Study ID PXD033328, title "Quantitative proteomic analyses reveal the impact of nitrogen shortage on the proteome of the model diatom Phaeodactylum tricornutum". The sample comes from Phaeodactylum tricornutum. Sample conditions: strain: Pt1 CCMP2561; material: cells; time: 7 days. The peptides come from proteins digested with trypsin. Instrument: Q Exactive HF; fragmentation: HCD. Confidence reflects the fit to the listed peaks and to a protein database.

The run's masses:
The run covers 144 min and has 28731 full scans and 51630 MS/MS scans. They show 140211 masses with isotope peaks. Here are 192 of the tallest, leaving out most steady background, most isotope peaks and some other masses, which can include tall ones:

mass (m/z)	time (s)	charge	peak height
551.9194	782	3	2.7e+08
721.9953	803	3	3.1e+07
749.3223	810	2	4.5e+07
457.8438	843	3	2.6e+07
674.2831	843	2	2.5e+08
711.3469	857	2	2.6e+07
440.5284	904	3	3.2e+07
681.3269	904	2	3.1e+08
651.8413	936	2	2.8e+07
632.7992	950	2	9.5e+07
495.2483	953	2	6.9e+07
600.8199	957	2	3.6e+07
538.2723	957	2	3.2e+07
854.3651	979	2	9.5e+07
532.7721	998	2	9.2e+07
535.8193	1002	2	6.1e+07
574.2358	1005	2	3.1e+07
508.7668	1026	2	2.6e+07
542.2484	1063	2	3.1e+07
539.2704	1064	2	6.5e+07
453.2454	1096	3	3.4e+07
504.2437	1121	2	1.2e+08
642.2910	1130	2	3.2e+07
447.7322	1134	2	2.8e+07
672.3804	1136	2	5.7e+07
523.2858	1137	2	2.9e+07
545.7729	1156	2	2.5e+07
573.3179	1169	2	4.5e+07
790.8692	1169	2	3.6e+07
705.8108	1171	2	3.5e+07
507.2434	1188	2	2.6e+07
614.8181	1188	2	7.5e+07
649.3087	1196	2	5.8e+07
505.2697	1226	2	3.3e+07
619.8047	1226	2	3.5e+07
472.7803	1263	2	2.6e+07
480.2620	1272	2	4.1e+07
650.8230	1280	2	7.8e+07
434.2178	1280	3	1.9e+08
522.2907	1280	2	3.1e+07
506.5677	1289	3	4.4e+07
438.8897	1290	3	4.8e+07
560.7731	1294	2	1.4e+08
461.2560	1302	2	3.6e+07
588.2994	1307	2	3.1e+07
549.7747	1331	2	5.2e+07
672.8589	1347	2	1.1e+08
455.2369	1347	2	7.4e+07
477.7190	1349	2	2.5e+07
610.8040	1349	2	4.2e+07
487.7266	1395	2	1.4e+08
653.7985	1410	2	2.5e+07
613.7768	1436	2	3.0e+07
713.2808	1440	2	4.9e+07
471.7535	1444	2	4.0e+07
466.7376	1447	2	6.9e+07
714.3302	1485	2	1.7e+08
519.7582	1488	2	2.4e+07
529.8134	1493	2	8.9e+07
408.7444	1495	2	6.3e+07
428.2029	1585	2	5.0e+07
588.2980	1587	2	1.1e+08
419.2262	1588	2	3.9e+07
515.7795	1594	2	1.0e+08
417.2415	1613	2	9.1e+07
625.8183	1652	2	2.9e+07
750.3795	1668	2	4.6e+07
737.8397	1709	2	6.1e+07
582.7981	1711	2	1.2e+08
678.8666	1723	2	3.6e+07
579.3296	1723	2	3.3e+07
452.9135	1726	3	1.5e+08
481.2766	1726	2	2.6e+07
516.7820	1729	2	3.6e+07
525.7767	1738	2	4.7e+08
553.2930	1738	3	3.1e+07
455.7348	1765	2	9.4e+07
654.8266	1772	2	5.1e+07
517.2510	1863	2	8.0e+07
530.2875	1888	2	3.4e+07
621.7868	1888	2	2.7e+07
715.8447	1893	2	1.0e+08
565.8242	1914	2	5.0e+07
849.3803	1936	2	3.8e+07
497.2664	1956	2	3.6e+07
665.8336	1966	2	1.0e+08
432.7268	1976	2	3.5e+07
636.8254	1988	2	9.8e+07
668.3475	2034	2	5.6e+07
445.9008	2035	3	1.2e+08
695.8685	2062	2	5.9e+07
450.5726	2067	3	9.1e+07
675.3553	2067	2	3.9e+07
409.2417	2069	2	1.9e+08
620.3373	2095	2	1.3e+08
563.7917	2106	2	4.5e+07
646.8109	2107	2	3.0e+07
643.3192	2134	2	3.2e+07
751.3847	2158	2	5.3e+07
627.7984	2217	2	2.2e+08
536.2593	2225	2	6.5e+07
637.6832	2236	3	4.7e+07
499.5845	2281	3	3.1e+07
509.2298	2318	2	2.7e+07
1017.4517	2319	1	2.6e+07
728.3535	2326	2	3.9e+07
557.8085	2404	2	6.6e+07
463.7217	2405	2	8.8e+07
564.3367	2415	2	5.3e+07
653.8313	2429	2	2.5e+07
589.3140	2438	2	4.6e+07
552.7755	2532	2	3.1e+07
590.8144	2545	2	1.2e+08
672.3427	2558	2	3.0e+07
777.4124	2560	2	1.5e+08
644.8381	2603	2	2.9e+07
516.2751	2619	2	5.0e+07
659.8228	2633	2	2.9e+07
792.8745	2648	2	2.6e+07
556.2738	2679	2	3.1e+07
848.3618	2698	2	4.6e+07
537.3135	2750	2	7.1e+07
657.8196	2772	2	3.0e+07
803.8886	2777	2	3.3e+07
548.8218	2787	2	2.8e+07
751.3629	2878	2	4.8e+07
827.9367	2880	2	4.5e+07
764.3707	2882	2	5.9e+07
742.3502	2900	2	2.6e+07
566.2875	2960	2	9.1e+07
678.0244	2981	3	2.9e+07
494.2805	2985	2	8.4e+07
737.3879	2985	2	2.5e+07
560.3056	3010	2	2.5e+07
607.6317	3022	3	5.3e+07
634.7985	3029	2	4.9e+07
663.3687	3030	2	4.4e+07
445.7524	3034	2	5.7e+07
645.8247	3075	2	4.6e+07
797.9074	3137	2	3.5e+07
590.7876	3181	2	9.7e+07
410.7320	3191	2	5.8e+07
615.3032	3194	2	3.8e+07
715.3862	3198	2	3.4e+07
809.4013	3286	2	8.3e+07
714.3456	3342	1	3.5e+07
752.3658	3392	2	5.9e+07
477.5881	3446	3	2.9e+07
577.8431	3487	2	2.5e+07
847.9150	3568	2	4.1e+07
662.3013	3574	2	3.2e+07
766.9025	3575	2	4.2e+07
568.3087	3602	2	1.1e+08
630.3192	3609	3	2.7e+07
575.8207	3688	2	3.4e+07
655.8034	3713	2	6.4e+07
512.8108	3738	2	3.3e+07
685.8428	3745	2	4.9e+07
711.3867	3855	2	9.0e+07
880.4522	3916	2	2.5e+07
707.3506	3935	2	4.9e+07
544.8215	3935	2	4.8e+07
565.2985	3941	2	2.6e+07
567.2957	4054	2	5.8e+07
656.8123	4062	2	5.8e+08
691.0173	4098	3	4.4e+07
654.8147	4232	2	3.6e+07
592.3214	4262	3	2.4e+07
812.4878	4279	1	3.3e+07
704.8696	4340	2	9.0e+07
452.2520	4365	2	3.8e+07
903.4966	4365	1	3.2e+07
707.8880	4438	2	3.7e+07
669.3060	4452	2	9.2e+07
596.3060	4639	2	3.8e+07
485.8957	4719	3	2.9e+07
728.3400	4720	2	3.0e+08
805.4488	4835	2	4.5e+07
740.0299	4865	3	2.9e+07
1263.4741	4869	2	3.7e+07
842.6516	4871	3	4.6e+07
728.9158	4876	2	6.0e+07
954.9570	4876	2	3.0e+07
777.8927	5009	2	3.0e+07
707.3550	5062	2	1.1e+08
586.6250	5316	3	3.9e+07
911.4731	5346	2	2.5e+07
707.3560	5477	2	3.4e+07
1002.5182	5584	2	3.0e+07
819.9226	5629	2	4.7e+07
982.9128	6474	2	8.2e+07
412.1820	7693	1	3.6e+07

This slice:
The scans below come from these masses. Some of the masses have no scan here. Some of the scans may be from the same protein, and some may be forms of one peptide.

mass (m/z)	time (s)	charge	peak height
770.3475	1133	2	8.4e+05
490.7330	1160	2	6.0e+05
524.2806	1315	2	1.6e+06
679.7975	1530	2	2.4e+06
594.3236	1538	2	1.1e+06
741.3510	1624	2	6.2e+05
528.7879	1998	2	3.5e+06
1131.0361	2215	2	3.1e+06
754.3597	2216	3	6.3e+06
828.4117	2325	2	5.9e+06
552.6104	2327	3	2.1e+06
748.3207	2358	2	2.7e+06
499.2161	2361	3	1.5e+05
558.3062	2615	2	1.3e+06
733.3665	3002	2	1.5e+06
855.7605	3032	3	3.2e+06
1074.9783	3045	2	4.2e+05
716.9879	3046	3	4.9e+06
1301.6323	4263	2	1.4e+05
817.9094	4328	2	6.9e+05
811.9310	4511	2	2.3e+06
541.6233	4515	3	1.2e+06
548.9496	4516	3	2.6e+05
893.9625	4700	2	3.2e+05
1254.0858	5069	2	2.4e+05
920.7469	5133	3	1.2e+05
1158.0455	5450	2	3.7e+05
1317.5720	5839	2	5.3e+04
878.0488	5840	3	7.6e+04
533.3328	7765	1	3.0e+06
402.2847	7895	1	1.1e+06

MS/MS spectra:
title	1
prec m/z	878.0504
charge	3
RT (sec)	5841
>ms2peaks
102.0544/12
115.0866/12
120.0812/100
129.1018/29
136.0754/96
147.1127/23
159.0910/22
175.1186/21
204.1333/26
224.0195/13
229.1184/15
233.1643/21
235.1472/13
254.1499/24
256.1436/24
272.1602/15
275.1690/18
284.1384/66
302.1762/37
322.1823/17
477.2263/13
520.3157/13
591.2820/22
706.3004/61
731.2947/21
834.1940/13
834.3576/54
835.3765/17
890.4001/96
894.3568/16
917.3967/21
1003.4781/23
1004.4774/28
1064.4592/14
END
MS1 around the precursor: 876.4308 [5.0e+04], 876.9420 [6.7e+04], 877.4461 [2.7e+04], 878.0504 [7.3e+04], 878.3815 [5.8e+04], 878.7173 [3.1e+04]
Potential peptides: {"C[Carbamidomethyl]PSASLDYVVEPWFM[Oxidation]GAGGDSDAGK": "very likely, 90%"}
Assignments: 120.0812 = Imm-F; 136.0754 = Imm-Y; 284.1384 = int. PW; 706.3004 = y8; 834.3576 = y10; 129.1018 = y1-H2O; 204.1333 = y2; 254.1499 = int. ASL-H2O; 256.1436 = int. PW-CO; 147.1127 = y1; 159.0910 = Imm-W; 731.2947 = b7; 275.1690 = y3; 894.3568 = b8; 272.1602 = int. ASL; 229.1184 = int. LD; 1064.4592 = y12-CH4SO; 477.2263 = y5; 102.0544 = Imm-E

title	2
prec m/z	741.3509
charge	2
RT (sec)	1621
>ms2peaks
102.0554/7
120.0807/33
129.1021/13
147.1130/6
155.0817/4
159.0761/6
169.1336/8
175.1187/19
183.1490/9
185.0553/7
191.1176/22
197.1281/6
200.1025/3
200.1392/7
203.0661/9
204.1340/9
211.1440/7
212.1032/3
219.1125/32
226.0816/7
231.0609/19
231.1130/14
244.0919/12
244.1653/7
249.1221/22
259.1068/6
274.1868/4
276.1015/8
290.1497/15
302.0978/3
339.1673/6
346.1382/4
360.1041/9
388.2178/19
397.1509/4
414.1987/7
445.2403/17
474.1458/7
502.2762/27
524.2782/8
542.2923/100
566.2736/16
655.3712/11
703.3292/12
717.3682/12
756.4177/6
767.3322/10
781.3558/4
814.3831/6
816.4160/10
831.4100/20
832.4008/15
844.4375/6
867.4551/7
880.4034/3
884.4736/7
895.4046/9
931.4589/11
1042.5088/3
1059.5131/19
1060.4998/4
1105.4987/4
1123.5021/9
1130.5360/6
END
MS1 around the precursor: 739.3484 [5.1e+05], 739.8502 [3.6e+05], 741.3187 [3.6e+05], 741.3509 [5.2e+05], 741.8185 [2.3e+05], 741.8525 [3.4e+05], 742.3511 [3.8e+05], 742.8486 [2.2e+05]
Potential peptides: {"EFSSM[Oxidation]QTLPGPSGK": "near certain, 99%"}
Assignments: 542.2923 = y6; 120.0807 = Imm-F; 249.1221 = a2; 388.2178 = y4; 445.2403 = y5; 129.1021 = y1-H2O; 655.3712 = y7; 204.1340 = y2; 524.2782 = y6-H2O; 884.4736 = y9; 102.0554 = a1; 867.4551 = y9-NH3; 147.1130 = y1; 339.1673 = int. PGPS; 259.1068 = b2-H2O; 756.4177 = y8; 346.1382 = b3-H2O

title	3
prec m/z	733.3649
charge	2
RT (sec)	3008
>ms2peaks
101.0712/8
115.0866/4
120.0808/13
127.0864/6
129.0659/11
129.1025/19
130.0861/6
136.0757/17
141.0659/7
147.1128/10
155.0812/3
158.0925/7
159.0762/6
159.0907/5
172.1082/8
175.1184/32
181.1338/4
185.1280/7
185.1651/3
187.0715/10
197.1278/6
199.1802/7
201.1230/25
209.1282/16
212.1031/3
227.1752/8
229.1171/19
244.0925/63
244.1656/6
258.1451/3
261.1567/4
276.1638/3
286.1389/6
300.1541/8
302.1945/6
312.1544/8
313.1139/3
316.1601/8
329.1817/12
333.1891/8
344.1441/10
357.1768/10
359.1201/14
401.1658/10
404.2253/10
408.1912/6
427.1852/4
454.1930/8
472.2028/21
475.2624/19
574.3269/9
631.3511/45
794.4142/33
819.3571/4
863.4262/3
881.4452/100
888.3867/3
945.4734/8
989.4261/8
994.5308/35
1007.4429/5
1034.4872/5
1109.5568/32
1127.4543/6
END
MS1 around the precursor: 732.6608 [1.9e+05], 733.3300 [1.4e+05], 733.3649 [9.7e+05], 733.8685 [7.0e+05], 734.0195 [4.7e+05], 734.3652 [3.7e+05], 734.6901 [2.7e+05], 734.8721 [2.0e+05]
Potential peptides: {"AGDLDISYGVAASAR": "near certain, 99%"}
Assignments: 881.4452 = y9; 244.0925 = b3; 631.3511 = y7; 994.5308 = y10; 794.4142 = y8; 175.1184 = y1; 1109.5568 = y11; 201.1230 = int. IS; 472.2028 = b5; 229.1171 = int. DL; 475.2624 = y5; 136.0757 = Imm-Y; 329.1817 = a4; 129.0659 = b2; 344.1441 = int. DLD; 401.1658 = int. GDLD; 404.2253 = y4; 357.1768 = b4; 574.3269 = y6; 333.1891 = y3; 454.1930 = b5-H2O; 101.0712 = a2; 316.1601 = y3-NH3; 158.0925 = y1-NH3; 141.0659 = int. AS-H2O; 159.0762 = int. AS; 286.1389 = int. GDL

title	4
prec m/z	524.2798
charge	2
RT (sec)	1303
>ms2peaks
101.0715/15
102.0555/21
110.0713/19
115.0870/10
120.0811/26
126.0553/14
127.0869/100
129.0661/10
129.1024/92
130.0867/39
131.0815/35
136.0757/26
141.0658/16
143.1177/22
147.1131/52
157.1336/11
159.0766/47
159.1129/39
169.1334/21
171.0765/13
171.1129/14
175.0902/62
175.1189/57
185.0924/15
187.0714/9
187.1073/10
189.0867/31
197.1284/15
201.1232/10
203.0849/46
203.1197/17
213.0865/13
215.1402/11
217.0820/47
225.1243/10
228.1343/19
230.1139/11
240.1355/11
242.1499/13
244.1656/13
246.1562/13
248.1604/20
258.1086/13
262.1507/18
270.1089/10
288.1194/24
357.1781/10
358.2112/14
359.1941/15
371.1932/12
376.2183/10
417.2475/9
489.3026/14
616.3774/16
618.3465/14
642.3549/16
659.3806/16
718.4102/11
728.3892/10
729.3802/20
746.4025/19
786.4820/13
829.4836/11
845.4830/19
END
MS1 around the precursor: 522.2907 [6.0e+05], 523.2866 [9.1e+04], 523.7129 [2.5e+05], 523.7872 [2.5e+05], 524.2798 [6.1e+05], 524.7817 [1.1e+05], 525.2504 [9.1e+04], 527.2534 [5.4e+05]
Potential peptides: {"AMVQELQTK": "near certain, 99%"}
Assignments: 129.1024 = y1-H2O; 175.0902 = a2; 147.1131 = y1; 203.0849 = b2; 130.0867 = y1-NH3; 102.0555 = Imm-E; 248.1604 = y2; 729.3802 = y6-NH3; 746.4025 = y6; 101.0715 = Imm-Q; 359.1941 = y3-NH3; 618.3465 = y5; 489.3026 = y4; 358.2112 = y3-H2O; 371.1932 = int. QEL; 357.1781 = int. VQE; 376.2183 = y3; 728.3892 = y6-H2O

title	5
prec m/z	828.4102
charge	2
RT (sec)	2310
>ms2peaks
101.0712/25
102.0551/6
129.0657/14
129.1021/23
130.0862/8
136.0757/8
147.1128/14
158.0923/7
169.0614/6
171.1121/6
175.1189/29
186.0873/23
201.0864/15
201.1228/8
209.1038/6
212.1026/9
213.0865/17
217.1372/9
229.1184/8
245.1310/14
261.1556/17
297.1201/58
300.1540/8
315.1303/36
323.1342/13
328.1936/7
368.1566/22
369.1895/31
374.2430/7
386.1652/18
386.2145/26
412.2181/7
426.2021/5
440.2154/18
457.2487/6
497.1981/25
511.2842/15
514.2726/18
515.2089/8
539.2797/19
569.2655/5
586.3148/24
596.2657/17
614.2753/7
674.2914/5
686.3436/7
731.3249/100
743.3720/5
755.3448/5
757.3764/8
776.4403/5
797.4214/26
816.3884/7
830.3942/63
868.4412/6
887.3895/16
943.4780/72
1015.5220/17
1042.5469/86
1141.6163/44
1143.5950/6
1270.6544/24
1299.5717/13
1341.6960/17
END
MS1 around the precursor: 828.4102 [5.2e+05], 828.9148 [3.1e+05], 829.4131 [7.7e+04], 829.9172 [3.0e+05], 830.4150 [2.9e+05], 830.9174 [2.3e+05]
Potential peptides: {"EGQAEVVLVGC[Carbamidomethyl]GAPNR": "near certain, 99%"}
Assignments: 731.3249 = y7; 1042.5469 = y10; 943.4780 = y9; 830.3942 = y8; 297.1201 = b3-H2O; 1141.6163 = y11; 315.1303 = b3; 369.1895 = y3-NH3; 175.1189 = y1; 386.2145 = y3; 497.1981 = b5-H2O; 101.0712 = Imm-Q; 1270.6544 = y12; 186.0873 = int. GQ; 368.1566 = b4-H2O; 514.2726 = y5; 386.1652 = b4; 1341.6960 = y13; 596.2657 = b6-H2O; 201.0864 = int. AE; 129.0657 = int. GA; 212.1026 = int. PN; 300.1540 = int. AEV; 229.1184 = int. EV; 201.1228 = int. EV-CO; 515.2089 = b5; 158.0923 = y1-NH3; 614.2753 = b6; 102.0551 = a1; 457.2487 = y4; 169.0614 = b2-H2O

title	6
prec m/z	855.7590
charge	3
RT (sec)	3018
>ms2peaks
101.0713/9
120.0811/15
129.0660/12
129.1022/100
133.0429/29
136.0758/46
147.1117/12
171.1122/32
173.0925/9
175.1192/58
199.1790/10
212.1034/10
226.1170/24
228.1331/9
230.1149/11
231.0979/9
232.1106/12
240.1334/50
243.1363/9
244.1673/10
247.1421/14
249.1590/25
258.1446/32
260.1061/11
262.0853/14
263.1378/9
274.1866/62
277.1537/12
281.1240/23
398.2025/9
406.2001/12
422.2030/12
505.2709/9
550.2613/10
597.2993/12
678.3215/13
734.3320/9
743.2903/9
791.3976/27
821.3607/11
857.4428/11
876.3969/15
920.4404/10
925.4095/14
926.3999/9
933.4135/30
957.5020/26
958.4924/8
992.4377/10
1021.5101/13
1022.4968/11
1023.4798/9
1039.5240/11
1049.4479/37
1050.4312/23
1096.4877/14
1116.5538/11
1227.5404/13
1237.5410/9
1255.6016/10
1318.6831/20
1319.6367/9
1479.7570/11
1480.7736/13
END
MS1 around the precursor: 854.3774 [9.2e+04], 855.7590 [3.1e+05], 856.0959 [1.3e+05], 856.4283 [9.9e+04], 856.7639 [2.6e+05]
Potential peptides: {"GATC[Carbamidomethyl]VYLEKPGAPTVTELQQM[Oxidation]QK": "near certain, 99%"}
Assignments: 129.1022 = y1-H2O; 136.0758 = Imm-Y; 258.1446 = y2-NH3; 133.0429 = Imm-C(cam); 791.3976 = y6; 957.5020 = y17++; 226.1170 = int. PGA; 1318.6831 = y11; 876.3969 = b8-H2O; 678.3215 = y5; 1021.5101 = y8; 147.1117 = y1; 422.2030 = y3; 129.0660 = b2; 1022.4968 = b9; 230.1149 = b3; 920.4404 = y7; 212.1034 = b3-H2O; 550.2613 = y4; 101.0713 = a2

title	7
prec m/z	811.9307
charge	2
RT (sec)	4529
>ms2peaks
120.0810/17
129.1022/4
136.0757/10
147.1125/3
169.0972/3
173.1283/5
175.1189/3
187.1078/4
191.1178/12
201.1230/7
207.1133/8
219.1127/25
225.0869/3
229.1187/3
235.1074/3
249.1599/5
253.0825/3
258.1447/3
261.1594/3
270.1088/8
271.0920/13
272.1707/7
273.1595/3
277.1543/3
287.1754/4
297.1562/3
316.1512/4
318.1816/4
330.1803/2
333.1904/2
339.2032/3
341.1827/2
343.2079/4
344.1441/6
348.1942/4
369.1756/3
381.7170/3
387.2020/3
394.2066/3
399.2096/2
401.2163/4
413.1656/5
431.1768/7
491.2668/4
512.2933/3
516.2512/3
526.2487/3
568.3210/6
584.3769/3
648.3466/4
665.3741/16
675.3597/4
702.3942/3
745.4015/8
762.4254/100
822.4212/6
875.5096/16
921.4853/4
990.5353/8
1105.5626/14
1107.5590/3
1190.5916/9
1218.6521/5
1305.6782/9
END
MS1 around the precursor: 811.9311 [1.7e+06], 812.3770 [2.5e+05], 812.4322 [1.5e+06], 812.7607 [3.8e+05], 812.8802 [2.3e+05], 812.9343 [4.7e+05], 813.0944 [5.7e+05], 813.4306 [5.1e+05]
Potential peptides: {"FAVSLDDLPPPQAPR": "near certain, 99%"}
Assignments: 762.4254 = y7; 219.1127 = b2; 120.0810 = Imm-F; 875.5096 = y8; 665.3741 = y6; 1105.5626 = y10; 191.1178 = a2; 1305.6782 = y12; 990.5353 = y9; 745.4015 = y7-NH3; 201.1230 = int. SL; 272.1707 = y2; 431.1768 = int. SLDD; 568.3210 = y5; 344.1441 = int. LDD; 173.1283 = int. SL-CO; 1218.6521 = y11; 318.1816 = b3; 187.1078 = int. VS; 648.3466 = y6-NH3; 316.1512 = int. SLD; 343.2079 = y3; 387.2020 = b4-H2O; 258.1447 = int. AVS; 169.0972 = int. AP; 175.1189 = y1; 229.1187 = int. LD; 381.7170 = y7++; 297.1562 = int. PQA; 394.2066 = int. PPQA

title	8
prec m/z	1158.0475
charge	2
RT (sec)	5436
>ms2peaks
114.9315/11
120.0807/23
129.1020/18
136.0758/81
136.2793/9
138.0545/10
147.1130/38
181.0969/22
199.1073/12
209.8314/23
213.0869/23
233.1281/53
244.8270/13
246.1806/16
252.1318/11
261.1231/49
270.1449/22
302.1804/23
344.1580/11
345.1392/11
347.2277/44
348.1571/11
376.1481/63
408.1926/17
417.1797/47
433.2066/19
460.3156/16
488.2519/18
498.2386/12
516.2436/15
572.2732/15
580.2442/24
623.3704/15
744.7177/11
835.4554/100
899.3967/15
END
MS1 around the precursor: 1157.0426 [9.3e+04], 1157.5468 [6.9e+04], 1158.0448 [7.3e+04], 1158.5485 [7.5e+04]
Potential peptides: {"YPTAM[Oxidation]PYFFTQDPDYITVK selected as M+2": "near certain, 99%"}
Assignments: 835.4554 = y7; 136.0758 = Imm-Y; 376.1481 = int. PDY; 233.1281 = a2; 261.1231 = b2; 417.1797 = int. PTAM[Oxidation]; 347.2277 = y3; 147.1130 = y1; 580.2442 = b5; 213.0869 = int. DP; 120.0807 = Imm-F; 181.0969 = int. PT-H2O; 270.1449 = int. PTA; 433.2066 = b4; 129.1020 = y1-H2O; 408.1926 = int. PYF; 246.1806 = y2; 460.3156 = y4; 516.2436 = b5-CH4SO; 623.3704 = y5; 199.1073 = int. PT; 345.1392 = int. TQD; 252.1318 = int. PTA-H2O; 344.1580 = b3-H2O

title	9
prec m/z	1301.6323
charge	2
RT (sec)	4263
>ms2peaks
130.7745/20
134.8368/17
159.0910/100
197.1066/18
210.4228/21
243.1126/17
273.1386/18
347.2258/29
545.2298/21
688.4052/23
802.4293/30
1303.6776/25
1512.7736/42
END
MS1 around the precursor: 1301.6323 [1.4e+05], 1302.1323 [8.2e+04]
Potential peptides: {"DAAWTANVNM[Oxidation]PIDGTNINGANVSIK": "toss-up, 60%"}
Assignments: 159.0910 = Imm-W; 1512.7736 = y15; 802.4293 = y8; 347.2258 = y3; 688.4052 = y7; 545.2298 = b5

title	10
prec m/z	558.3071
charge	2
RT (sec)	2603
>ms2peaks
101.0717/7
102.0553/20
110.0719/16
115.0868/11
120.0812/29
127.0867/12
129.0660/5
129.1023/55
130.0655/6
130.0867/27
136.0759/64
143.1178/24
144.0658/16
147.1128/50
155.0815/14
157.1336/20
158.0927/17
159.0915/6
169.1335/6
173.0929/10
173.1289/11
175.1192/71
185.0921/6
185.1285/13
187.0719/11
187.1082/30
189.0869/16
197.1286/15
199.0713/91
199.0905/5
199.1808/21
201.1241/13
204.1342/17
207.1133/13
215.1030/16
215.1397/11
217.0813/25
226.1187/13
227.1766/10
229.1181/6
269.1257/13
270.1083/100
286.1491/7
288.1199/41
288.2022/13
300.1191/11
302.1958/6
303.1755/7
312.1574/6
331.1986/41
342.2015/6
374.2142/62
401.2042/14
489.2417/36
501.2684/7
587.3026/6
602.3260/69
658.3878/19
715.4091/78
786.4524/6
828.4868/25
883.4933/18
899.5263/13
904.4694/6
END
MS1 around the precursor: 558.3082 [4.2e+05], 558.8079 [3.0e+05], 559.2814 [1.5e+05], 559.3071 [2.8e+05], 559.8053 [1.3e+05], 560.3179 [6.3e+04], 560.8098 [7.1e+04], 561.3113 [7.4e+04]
Potential peptides: {"DTALLIDAQR": "near certain, 99%"}
Assignments: 270.1083 = b3-H2O; 199.0713 = b2-H2O; 715.4091 = y6; 175.1192 = y1; 602.3260 = y5; 374.2142 = y3; 288.1199 = b3; 489.2417 = y4; 217.0813 = b2; 828.4868 = y7; 199.1808 = int. LL-CO; 157.1336 = int. AL-CO; 158.0927 = y1-NH3; 189.0869 = a2; 401.2042 = b4; 155.0815 = int. TA-H2O; 201.1241 = int. ID-CO; 185.1285 = int. AL; 899.5263 = y8; 187.0719 = int. DA; 173.0929 = int. TA; 227.1766 = int. LL; 101.0717 = Imm-Q; 286.1491 = y2-NH3; 303.1755 = y2; 342.2015 = int. LID; 229.1181 = int. ID

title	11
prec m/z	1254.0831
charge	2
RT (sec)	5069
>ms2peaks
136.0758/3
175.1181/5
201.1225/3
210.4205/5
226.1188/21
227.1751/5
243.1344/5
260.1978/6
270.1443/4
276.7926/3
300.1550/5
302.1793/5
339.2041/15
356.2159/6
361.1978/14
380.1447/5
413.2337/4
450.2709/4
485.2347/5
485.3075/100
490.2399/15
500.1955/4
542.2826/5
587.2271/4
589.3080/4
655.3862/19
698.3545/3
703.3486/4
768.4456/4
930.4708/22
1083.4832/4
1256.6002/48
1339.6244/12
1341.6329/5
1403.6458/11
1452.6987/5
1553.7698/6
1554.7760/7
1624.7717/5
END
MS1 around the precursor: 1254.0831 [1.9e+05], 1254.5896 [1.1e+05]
Potential peptides: {"LSDDSSLTATLM[Oxidation]PNDNLNVEWR": "very likely, 90%"}
Assignments: 1256.6002 = y10; 930.4708 = y7; 490.2399 = y3; 361.1978 = y2; 1403.6458 = y11; 1554.7760 = y13-CH4SO M+1; 1553.7698 = y13-CH4SO; 175.1181 = y1; 703.3486 = y5; 587.2271 = b6-H2O; 500.1955 = b5-H2O; 589.3080 = y4; 201.1225 = b2

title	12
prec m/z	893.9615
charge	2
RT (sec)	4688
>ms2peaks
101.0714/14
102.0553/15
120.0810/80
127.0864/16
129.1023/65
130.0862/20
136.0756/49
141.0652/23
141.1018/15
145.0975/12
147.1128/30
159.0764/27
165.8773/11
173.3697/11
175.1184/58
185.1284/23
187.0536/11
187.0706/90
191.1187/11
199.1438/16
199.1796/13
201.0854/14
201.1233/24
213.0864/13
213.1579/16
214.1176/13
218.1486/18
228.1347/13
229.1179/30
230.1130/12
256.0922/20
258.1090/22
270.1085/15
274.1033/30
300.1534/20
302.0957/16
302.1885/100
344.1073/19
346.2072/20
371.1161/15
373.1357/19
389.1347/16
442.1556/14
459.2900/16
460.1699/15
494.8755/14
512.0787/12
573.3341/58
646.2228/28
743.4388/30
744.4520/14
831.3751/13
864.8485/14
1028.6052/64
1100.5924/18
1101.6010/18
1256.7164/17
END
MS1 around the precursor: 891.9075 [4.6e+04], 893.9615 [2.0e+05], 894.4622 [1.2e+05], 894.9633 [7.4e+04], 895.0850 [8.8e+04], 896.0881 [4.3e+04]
Potential peptides: {"ADADSADLTALAVNLQAK": "near certain, 99%"}
Assignments: 187.0706 = b2; 129.1023 = y1-H2O; 1028.6052 = y10; 573.3341 = y5; 147.1128 = y1; 274.1033 = int. ADS; 743.4388 = y7; 646.2228 = b7; 159.0764 = a2; 201.1233 = y2-NH3; 258.1090 = b3; 300.1534 = int. ADL; 346.2072 = y3; 130.0862 = y1-NH3; 256.0922 = int. ADS-H2O; 373.1357 = b4; 218.1486 = y2; 1256.7164 = y12; 459.2900 = y4; 302.0957 = int. DAD; 460.1699 = b5; 101.0714 = Imm-Q; 442.1556 = b5-H2O; 230.1130 = a3

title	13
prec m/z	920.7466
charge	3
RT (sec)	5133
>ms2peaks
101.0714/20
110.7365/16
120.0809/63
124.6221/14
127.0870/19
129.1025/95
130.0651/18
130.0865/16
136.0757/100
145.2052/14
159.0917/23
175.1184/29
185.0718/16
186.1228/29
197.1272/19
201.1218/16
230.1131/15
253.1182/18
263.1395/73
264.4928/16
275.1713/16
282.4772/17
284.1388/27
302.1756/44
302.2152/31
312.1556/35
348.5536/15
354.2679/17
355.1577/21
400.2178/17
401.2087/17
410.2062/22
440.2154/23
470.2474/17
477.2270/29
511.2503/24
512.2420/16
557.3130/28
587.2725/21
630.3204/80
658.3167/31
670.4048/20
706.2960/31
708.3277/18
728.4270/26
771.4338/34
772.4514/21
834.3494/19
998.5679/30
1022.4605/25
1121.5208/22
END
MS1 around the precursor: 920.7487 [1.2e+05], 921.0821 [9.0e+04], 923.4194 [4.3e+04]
Relative to scan 1, the neutral mass is about 128.09 Da heavier. Shared peaks include that scan's y3, y5, y8 and y10. Moved by the same mass: scan 1's b8 to 1022.4605 (b9 here).
Potential peptides: {"KC[Carbamidomethyl]PSASLDYVVEPWFM[Oxidation]GAGGDSDAGK": "toss-up, 60%"}
Assignments: 136.0757 = Imm-Y; 129.1025 = y1-H2O; 120.0809 = Imm-F; 706.2960 = y8; 186.1228 = y2-H2O; 477.2270 = y5; 1022.4605 = b9; 159.0917 = Imm-W; 1121.5208 = b10; 834.3494 = y10; 130.0865 = y1-NH3; 275.1713 = y3; 230.1131 = y5-H2O++

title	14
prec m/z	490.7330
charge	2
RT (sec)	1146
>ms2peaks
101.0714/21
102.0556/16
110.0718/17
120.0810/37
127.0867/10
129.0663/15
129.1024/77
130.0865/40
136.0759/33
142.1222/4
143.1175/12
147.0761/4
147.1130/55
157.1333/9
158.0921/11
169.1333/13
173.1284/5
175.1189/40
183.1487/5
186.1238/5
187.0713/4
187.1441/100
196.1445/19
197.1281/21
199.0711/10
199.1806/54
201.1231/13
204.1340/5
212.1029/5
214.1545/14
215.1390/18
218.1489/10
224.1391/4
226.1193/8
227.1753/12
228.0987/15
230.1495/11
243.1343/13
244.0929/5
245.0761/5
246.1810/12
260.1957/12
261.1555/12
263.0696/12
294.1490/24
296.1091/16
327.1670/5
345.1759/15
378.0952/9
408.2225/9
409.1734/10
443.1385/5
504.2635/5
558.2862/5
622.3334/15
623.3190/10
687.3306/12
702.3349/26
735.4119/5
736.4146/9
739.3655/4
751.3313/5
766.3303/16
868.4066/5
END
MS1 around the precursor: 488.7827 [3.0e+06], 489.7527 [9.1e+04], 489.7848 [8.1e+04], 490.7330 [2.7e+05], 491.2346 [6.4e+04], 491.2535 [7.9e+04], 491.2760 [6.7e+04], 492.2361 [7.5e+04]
Potential peptides: {"TLDM[Oxidation]DELK": "near certain, 99%"}
Assignments: 187.1441 = a2; 129.1024 = y1-H2O; 147.1130 = y1; 130.0865 = y1-NH3; 702.3349 = y6-CH4SO; 197.1281 = b2-H2O; 215.1390 = b2; 766.3303 = y6; 102.0556 = Imm-E; 260.1957 = y2; 378.0952 = int. DM[Oxidation]D; 504.2635 = y4

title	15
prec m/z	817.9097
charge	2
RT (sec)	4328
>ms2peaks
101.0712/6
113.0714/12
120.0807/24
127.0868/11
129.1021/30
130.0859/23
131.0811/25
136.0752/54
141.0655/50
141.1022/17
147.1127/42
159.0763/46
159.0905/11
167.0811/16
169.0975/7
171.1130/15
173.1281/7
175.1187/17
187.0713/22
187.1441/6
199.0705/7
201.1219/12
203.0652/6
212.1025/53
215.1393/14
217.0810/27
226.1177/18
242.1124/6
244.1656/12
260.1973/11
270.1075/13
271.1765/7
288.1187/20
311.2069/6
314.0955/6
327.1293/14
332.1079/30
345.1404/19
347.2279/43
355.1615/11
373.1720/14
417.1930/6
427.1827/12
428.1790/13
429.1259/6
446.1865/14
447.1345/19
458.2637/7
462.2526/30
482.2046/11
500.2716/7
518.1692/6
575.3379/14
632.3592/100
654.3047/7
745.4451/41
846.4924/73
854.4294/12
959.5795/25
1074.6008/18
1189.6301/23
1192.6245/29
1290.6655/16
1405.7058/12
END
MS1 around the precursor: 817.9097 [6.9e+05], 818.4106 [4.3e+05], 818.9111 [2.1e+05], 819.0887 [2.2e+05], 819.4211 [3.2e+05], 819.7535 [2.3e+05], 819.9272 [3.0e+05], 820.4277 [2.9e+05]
Potential peptides: {"GTADTDDITIGLDSIK": "near certain, 99%"}
Assignments: 632.3592 = y6; 846.4924 = y8; 212.1025 = b3-H2O; 141.0655 = b2-H2O; 159.0763 = b2; 347.2279 = y3; 147.1127 = y1; 745.4451 = y7; 332.1079 = int. DTD; 129.1021 = y1-H2O; 462.2526 = y4; 217.0810 = int. DT; 131.0811 = a2; 959.5795 = y9; 1189.6301 = y11; 130.0859 = y1-NH3; 187.0713 = int. AD; 288.1187 = int. TAD; 447.1345 = int. DTDD; 345.1404 = b4; 1074.6008 = y10; 1290.6655 = y12; 171.1130 = int. IG; 327.1293 = b4-H2O; 446.1865 = b5; 575.3379 = y5; 215.1393 = int. IT; 373.1720 = int. GLDS; 428.1790 = b5-H2O; 270.1075 = int. TAD-H2O; 1405.7058 = y13; 201.1219 = int. SI; 260.1973 = y2; 173.1281 = int. SI-CO; 199.0705 = int. DT-H2O; 314.0955 = int. DTD-H2O; 203.0652 = int. DS; 187.1441 = int. IT-CO

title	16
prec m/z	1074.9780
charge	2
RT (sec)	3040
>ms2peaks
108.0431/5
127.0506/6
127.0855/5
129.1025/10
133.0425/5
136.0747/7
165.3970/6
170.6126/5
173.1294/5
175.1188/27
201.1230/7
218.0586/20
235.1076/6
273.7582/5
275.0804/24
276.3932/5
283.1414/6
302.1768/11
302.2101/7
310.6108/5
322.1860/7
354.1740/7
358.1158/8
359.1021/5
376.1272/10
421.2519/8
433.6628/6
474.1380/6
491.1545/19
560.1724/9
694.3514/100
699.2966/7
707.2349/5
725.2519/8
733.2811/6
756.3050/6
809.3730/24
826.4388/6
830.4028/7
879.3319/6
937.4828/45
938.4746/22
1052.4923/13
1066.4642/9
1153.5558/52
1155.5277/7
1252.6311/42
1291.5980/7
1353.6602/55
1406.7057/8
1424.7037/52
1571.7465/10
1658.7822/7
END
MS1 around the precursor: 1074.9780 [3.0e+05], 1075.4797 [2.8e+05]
Potential peptides: {"C[Carbamidomethyl]GGTDSFATVTDKDGSEVFR": "near certain, 99%"}
Assignments: 694.3514 = y6; 1353.6602 = y12; 1424.7037 = y13; 1153.5558 = y10; 937.4828 = y8; 1252.6311 = y11; 175.1188 = y1; 275.0804 = b3; 809.3730 = y7; 218.0586 = b2; 491.1545 = b5; 1052.4923 = y9; 376.1272 = b4; 1571.7465 = y14; 560.1724 = b6-H2O; 1066.4642 = precursor-NH3++; 725.2519 = b7; 358.1158 = b4-H2O; 421.2519 = y3; 1406.7057 = y13-H2O; 201.1230 = int. TV; 1658.7822 = y15; 322.1860 = y2; 235.1076 = int. SF; 879.3319 = b9-H2O; 707.2349 = b7-H2O; 173.1294 = int. TV-CO; 133.0425 = a1

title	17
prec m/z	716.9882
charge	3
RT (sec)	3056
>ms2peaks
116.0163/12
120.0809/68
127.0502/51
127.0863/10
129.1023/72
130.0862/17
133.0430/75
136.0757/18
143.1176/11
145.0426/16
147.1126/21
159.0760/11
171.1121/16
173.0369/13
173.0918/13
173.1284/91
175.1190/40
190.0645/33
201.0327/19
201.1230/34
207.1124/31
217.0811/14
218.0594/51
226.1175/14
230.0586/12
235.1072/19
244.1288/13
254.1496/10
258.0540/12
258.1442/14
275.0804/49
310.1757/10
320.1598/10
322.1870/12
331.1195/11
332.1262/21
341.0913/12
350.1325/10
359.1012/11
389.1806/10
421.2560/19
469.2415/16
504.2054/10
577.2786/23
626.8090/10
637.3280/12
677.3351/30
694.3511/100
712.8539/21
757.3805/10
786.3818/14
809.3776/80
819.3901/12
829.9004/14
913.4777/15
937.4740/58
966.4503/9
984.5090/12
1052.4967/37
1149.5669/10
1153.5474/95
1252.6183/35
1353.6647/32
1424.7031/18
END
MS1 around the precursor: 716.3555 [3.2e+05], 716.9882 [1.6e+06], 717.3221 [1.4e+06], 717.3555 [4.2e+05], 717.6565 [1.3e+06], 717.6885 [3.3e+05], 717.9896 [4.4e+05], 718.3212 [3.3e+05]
Same neutral mass as scan 16, at another charge and at about the same time. Recurring here: that scan's y6, y7, y8, y9, y10, y11, y12 and y13.
Potential peptides: {"C[Carbamidomethyl]GGTDSFATVTDKDGSEVFR": "near certain, 99%"}
Assignments: 694.3511 = y6; 1153.5474 = y10; 173.1284 = int. TV-CO; 809.3776 = y7; 133.0430 = a1; 120.0809 = Imm-F; 937.4740 = y8; 218.0594 = b2; 275.0804 = b3; 175.1190 = y1; 1052.4967 = y9; 1252.6183 = y11; 201.1230 = int. TV; 190.0645 = a2; 1353.6647 = y12; 207.1124 = int. SF-CO; 677.3351 = y12++; 577.2786 = y10++; 712.8539 = y13++; 332.1262 = int. DSF-H2O; 421.2560 = y3; 235.1072 = int. SF; 1424.7031 = y13; 469.2415 = y8++; 217.0811 = int. TD; 786.3818 = y14++; 829.9004 = y15++; 244.1288 = int. DK; 173.0918 = int. AT; 637.3280 = y5; 322.1870 = y2; 159.0760 = int. GT; 626.8090 = y11++; 350.1325 = int. DSF; 320.1598 = int. FAT; 966.4503 = y18++

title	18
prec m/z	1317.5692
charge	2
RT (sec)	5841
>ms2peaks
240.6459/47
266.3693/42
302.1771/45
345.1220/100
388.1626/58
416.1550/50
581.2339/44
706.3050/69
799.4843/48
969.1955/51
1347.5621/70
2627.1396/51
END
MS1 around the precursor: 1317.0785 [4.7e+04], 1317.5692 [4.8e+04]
Potential peptides: {"C[Carbamidomethyl]PSASLDYVVEPWFM[Oxidation]GAGGDSDAGK selected as M+2": "long shot, 30%"}
Assignments: 345.1220 = b3; 706.3050 = y8; 388.1626 = a4; 416.1550 = b4

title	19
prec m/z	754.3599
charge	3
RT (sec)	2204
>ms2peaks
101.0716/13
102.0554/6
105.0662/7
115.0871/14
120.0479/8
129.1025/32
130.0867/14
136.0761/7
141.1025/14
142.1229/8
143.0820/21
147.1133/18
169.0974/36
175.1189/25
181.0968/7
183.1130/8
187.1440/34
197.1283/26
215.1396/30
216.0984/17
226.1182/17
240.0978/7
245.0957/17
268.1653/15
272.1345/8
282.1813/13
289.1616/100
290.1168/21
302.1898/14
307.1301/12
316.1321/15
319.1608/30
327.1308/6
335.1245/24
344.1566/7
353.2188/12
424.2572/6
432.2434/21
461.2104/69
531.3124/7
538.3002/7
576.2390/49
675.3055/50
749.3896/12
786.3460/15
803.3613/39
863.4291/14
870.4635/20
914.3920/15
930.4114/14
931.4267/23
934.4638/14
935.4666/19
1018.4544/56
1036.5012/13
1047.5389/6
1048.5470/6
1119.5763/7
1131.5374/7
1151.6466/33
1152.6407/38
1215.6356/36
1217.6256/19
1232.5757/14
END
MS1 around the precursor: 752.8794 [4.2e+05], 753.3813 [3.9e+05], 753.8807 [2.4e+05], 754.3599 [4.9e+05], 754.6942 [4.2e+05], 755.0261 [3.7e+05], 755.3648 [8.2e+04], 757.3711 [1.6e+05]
Potential peptides: {"LTASADNQEVTISQQVDGDNR": "near certain, 99%"}
Assignments: 289.1616 = y2; 461.2104 = y4; 1018.4544 = y9; 675.3055 = y6; 576.2390 = y5; 803.3613 = y7; 187.1440 = a2; 215.1396 = b2; 197.1283 = b2-H2O; 175.1189 = y1; 931.4267 = y8; 216.0984 = int. SQ; 786.3460 = y7-NH3; 914.3920 = y8-NH3; 268.1653 = b3-H2O; 930.4114 = b9; 1232.5757 = y11; 101.0716 = Imm-Q; 272.1345 = y2-NH3; 344.1566 = int. SQQ; 1131.5374 = y10; 102.0554 = Imm-E
Another precursor seems to contribute: AAM[Oxidation]PALANAM[Oxidation]VIGDK (2+), giving 143.0820 = b2; 147.1133 = y1; 290.1168 = b3; 319.1608 = y3; 432.2434 = y4; 531.3124 = y5; 749.3896 = y7; 863.4291 = y8; 934.4638 = y9; 1215.6356 = y12

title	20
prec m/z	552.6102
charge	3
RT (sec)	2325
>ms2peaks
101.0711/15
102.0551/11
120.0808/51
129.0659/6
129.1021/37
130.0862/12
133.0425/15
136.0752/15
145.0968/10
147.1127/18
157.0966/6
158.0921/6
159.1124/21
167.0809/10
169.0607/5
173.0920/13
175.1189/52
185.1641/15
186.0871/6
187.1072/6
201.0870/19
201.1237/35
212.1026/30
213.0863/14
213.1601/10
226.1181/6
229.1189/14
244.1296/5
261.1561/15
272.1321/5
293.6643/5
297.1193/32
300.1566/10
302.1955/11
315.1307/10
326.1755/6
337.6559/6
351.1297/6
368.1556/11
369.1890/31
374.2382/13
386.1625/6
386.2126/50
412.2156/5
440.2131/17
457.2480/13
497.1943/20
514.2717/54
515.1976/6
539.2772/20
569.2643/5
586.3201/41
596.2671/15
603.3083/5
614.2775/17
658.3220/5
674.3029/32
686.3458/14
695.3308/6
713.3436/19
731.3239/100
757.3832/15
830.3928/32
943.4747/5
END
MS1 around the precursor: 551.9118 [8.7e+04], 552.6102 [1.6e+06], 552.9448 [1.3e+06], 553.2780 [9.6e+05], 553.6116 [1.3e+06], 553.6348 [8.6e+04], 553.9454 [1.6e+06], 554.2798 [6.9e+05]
The same neutral mass as scan 5, in a different charge state and at about the same time. Shared peaks include that scan's b6, y1, y3, y4, y5, y7, y8 and y9.
Potential peptides: {"EGQAEVVLVGC[Carbamidomethyl]GAPNR": "near certain, 99%"}
Assignments: 731.3239 = y7; 514.2717 = y5; 175.1189 = y1; 386.2126 = y3; 129.1021 = int. VG-CO; 201.1237 = int. EV-CO; 830.3928 = y8; 674.3029 = y6; 297.1193 = b3-H2O; 369.1890 = y3-NH3; 212.1026 = int. PN; 497.1943 = b5-H2O; 713.3436 = b7; 201.0870 = int. AE; 614.2775 = b6; 133.0425 = Imm-C(cam); 101.0711 = Imm-Q; 185.1641 = int. VL-CO; 596.2671 = b6-H2O; 229.1189 = int. EV; 173.0920 = int. AE-CO; 457.2480 = y4; 368.1556 = b4-H2O; 102.0551 = a1; 315.1307 = b3; 300.1566 = int. AEV; 213.1601 = int. VL; 226.1181 = int. GAP; 186.0871 = int. GQ; 337.6559 = y6++; 695.3308 = b7-H2O; 129.0659 = int. GA; 386.1625 = b4; 157.0966 = int. VG; 158.0921 = y1-NH3; 943.4747 = y9; 169.0607 = b2-H2O; 272.1321 = y2-NH3

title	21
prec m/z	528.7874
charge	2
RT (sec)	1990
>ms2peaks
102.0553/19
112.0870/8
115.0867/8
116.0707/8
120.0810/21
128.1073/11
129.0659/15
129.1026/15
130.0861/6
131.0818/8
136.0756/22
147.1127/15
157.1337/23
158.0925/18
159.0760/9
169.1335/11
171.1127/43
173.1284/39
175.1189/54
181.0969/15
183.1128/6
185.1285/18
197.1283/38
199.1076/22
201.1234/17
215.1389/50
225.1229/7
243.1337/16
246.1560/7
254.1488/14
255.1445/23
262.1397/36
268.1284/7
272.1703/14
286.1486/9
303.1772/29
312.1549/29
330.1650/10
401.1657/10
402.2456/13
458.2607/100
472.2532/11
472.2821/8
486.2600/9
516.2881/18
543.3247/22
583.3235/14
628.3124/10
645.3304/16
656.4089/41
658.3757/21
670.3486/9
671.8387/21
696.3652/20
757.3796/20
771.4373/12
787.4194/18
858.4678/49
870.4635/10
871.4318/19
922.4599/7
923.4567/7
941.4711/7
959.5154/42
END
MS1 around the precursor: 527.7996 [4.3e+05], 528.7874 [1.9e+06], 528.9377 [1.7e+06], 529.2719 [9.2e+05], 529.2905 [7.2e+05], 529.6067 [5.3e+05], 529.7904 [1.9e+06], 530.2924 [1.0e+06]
Potential peptides: {"PTSDLASLPR": "near certain, 99%"}
Assignments: 175.1189 = y1; 858.4678 = y8; 171.1127 = a2; 959.5154 = y9; 656.4089 = y6; 255.1445 = y2-NH3; 543.3247 = y5; 199.1076 = b2; 158.0925 = y1-NH3; 181.0969 = b2-H2O; 272.1703 = y2; 771.4373 = y7; 401.1657 = b4; 112.0870 = Imm-R-NH3; 268.1284 = b3-H2O

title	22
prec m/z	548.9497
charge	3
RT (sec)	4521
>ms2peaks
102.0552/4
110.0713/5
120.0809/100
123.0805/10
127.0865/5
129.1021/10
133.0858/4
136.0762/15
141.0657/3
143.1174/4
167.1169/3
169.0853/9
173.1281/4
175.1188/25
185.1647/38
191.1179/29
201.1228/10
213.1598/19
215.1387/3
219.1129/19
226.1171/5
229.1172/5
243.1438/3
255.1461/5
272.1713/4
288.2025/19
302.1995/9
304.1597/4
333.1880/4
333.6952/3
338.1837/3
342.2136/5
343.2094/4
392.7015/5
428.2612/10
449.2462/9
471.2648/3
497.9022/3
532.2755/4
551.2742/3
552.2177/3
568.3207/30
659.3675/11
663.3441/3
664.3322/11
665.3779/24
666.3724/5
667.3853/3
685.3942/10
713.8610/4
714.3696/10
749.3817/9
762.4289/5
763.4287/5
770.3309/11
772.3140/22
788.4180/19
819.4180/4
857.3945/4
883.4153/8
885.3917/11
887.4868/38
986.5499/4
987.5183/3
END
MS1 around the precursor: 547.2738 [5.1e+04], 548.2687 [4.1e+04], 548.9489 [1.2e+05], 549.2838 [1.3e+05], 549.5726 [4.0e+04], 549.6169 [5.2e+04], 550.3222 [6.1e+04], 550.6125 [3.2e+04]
Relative to scan 7, the neutral mass is about 21.98 Da heavier. The peaks in common include that scan's b2, y1, y2, y3, y5, y6 and y7.
Potential peptides: {"FAVSLDDLPPPQAPR and a sodium ion in place of a proton (+21.982 Da), position not fixed by the fragments": "very likely, 90%"}
Assignments: 120.0809 = Imm-F; 568.3207 = y5; 191.1179 = a2; 175.1188 = y1; 665.3779 = y6; 219.1129 = b2; 770.3309 = b7; 664.3322 = y12++; 201.1228 = int. SL; 749.3817 = y14++; 883.4153 = b8; 226.1171 = int. PQ; 229.1172 = int. LD; 762.4289 = y7; 255.1461 = y2-NH3; 713.8610 = y13++; 333.1880 = y6++; 272.1713 = y2; 173.1281 = int. SL-CO; 343.2094 = y3; 471.2648 = y4

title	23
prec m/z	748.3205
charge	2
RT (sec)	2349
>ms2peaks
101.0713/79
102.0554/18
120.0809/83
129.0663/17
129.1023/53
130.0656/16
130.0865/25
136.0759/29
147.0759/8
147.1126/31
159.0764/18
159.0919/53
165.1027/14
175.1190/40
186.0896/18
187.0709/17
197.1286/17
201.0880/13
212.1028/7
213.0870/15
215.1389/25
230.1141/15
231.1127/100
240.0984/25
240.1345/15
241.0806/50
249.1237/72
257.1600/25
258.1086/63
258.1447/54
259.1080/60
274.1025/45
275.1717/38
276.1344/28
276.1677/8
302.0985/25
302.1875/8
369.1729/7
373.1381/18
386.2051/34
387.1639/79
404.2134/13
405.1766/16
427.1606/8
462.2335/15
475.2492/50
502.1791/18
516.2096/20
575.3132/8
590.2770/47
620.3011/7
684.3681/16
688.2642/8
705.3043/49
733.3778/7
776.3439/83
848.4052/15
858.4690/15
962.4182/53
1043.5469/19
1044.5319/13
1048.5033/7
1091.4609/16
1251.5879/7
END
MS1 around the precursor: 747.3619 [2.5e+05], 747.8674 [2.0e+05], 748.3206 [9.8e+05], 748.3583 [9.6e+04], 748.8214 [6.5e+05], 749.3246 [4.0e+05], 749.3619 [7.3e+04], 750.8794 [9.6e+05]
Potential peptides: {"EFQEWADDAEQK": "very likely, 95%"}
Assignments: 120.0809 = Imm-F; 776.3439 = y7; 387.1639 = b3-H2O; 101.0713 = Imm-Q; 249.1237 = a2; 258.1086 = int. QE; 259.1080 = b2-H2O; 258.1447 = y2-NH3; 129.1023 = y1-H2O; 159.0919 = Imm-W; 962.4182 = y8; 475.2492 = y4; 705.3043 = y6; 590.2770 = y5; 275.1717 = y2; 386.2051 = y3-H2O; 147.1126 = y1; 276.1344 = int. FQ; 130.0865 = y1-NH3; 257.1600 = y2-H2O; 240.0984 = int. QE-H2O; 302.0985 = int. ADD; 516.2096 = b4-H2O; 373.1381 = int. ADDA; 102.0554 = a1; 159.0764 = int. AD-CO; 187.0709 = int. AD; 1091.4609 = y9; 405.1766 = b3; 230.1141 = int. QE-CO; 404.2134 = y3; 201.0880 = int. AE

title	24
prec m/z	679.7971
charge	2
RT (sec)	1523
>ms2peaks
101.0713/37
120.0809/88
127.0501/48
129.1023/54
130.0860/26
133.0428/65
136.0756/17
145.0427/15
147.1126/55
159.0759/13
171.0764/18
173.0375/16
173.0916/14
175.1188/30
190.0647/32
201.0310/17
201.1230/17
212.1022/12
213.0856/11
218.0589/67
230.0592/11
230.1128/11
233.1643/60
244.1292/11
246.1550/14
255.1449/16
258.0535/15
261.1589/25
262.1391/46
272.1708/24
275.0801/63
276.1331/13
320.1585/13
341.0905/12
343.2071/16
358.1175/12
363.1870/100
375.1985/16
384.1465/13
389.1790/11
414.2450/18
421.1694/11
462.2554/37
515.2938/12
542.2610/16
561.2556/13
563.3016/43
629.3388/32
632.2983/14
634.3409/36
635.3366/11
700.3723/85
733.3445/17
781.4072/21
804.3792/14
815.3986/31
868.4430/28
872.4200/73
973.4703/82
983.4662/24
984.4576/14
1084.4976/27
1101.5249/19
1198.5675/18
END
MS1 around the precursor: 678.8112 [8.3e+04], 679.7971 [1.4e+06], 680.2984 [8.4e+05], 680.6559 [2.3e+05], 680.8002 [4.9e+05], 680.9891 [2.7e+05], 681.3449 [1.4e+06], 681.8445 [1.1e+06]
Against scan 16, this peptide measures about 790.36 Da lighter. Shared peaks include scan 16's b2 and b3. Moved by the same mass: scan 16's y10 to 363.1870 (y3 here), y12 to 563.3016 (y5 here), y13 to 634.3409 (y6 here).
Potential peptides: {"C[Carbamidomethyl]GGTDSFATVTDK": "near certain, 99%"}
Assignments: 363.1870 = y3; 120.0809 = Imm-F; 218.0589 = b2; 133.0428 = a1; 275.0801 = b3; 147.1126 = y1; 129.1023 = y1-H2O; 262.1391 = y2; 563.3016 = y5; 462.2554 = y4; 634.3409 = y6; 190.0647 = a2; 868.4430 = y8; 130.0860 = y1-NH3; 983.4662 = y9; 781.4072 = y7; 201.1230 = int. TV; 173.0916 = int. AT; 320.1585 = int. FAT; 159.0759 = int. GT; 358.1175 = b4-H2O; 244.1292 = y2-H2O; 421.1694 = int. DSFA

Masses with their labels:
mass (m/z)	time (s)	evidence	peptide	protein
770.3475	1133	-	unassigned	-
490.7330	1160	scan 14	TLDM[Oxidation]DELK	Gfo/Idh/MocA-like oxidoreductase N-terminal domain-containing protein (B7GA38)
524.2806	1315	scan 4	AMVQELQTK	Gfo/Idh/MocA-like oxidoreductase N-terminal domain-containing protein (B7GA38)
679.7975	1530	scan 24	C[Carbamidomethyl]GGTDSFATVTDK	Gfo/Idh/MocA-like oxidoreductase N-terminal domain-containing protein (B7GA38)
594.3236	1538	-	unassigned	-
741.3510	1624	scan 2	EFSSM[Oxidation]QTLPGPSGK	Gfo/Idh/MocA-like oxidoreductase N-terminal domain-containing protein (B7GA38)
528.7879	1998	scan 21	PTSDLASLPR	Gfo/Idh/MocA-like oxidoreductase N-terminal domain-containing protein (B7GA38)
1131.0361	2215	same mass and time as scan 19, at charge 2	LTASADNQEVTISQQVDGDNR	Gfo/Idh/MocA-like oxidoreductase N-terminal domain-containing protein (B7GA38)
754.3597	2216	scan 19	LTASADNQEVTISQQVDGDNR	Gfo/Idh/MocA-like oxidoreductase N-terminal domain-containing protein (B7GA38)
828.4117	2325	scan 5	EGQAEVVLVGC[Carbamidomethyl]GAPNR	Gfo/Idh/MocA-like oxidoreductase N-terminal domain-containing protein (B7GA38)
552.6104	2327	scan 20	EGQAEVVLVGC[Carbamidomethyl]GAPNR	Gfo/Idh/MocA-like oxidoreductase N-terminal domain-containing protein (B7GA38)
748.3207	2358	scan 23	EFQEWADDAEQK	Gfo/Idh/MocA-like oxidoreductase N-terminal domain-containing protein (B7GA38)
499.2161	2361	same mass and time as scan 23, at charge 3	EFQEWADDAEQK	Gfo/Idh/MocA-like oxidoreductase N-terminal domain-containing protein (B7GA38)
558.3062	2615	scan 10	DTALLIDAQR	Gfo/Idh/MocA-like oxidoreductase N-terminal domain-containing protein (B7GA38)
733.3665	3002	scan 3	AGDLDISYGVAASAR	Gfo/Idh/MocA-like oxidoreductase N-terminal domain-containing protein (B7GA38)
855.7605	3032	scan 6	GATC[Carbamidomethyl]VYLEKPGAPTVTELQQM[Oxidation]QK	Gfo/Idh/MocA-like oxidoreductase N-terminal domain-containing protein (B7GA38)
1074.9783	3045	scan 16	C[Carbamidomethyl]GGTDSFATVTDKDGSEVFR	Gfo/Idh/MocA-like oxidoreductase N-terminal domain-containing protein (B7GA38)
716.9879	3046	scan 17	C[Carbamidomethyl]GGTDSFATVTDKDGSEVFR	Gfo/Idh/MocA-like oxidoreductase N-terminal domain-containing protein (B7GA38)
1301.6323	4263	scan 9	DAAWTANVNM[Oxidation]PIDGTNINGANVSIK (uncertain)	Gfo/Idh/MocA-like oxidoreductase N-terminal domain-containing protein (B7GA38), if the peptide is right
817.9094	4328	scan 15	GTADTDDITIGLDSIK	Gfo/Idh/MocA-like oxidoreductase N-terminal domain-containing protein (B7GA38)
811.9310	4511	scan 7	FAVSLDDLPPPQAPR	Gfo/Idh/MocA-like oxidoreductase N-terminal domain-containing protein (B7GA38)
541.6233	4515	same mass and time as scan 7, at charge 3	FAVSLDDLPPPQAPR	Gfo/Idh/MocA-like oxidoreductase N-terminal domain-containing protein (B7GA38)
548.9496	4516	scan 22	FAVSLDDLPPPQAPR with a sodium ion in place of a proton (+21.982 Da); the site is not settled	Gfo/Idh/MocA-like oxidoreductase N-terminal domain-containing protein (B7GA38)
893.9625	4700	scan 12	ADADSADLTALAVNLQAK	Gfo/Idh/MocA-like oxidoreductase N-terminal domain-containing protein (B7GA38)
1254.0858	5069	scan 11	LSDDSSLTATLM[Oxidation]PNDNLNVEWR	Gfo/Idh/MocA-like oxidoreductase N-terminal domain-containing protein (B7GA38)
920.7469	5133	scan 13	KC[Carbamidomethyl]PSASLDYVVEPWFM[Oxidation]GAGGDSDAGK (uncertain)	Gfo/Idh/MocA-like oxidoreductase N-terminal domain-containing protein (B7GA38), if the peptide is right
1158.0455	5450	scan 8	YPTAM[Oxidation]PYFFTQDPDYITVK selected as M+2	Gfo/Idh/MocA-like oxidoreductase N-terminal domain-containing protein (B7GA38)
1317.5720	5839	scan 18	C[Carbamidomethyl]PSASLDYVVEPWFM[Oxidation]GAGGDSDAGK selected as M+2 (only a guess)	Gfo/Idh/MocA-like oxidoreductase N-terminal domain-containing protein (B7GA38), if the peptide is right
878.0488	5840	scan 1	C[Carbamidomethyl]PSASLDYVVEPWFM[Oxidation]GAGGDSDAGK	Gfo/Idh/MocA-like oxidoreductase N-terminal domain-containing protein (B7GA38)
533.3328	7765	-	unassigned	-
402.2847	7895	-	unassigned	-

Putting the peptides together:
- Scans 1, 2, 3, 4, 5, 6, 7, 8, 10, 11, 12, 14, 15, 16, 17, 19, 20, 21, 22, 23 and 24: 18 peptides of Gfo/Idh/MocA-like oxidoreductase N-terminal domain-containing protein (PHATRDRAFT_49287, B7GA38). These scans cover residues 49-73, 173-193, 212-233, 431-448, 458-473, 509-518, 600-607, 808-823, 838-874, 879-893, 915-937, 1030-1043, 1070-1089 and 1099-1126 of its 1167 residues. Scans 9, 13 and 18 may belong here too.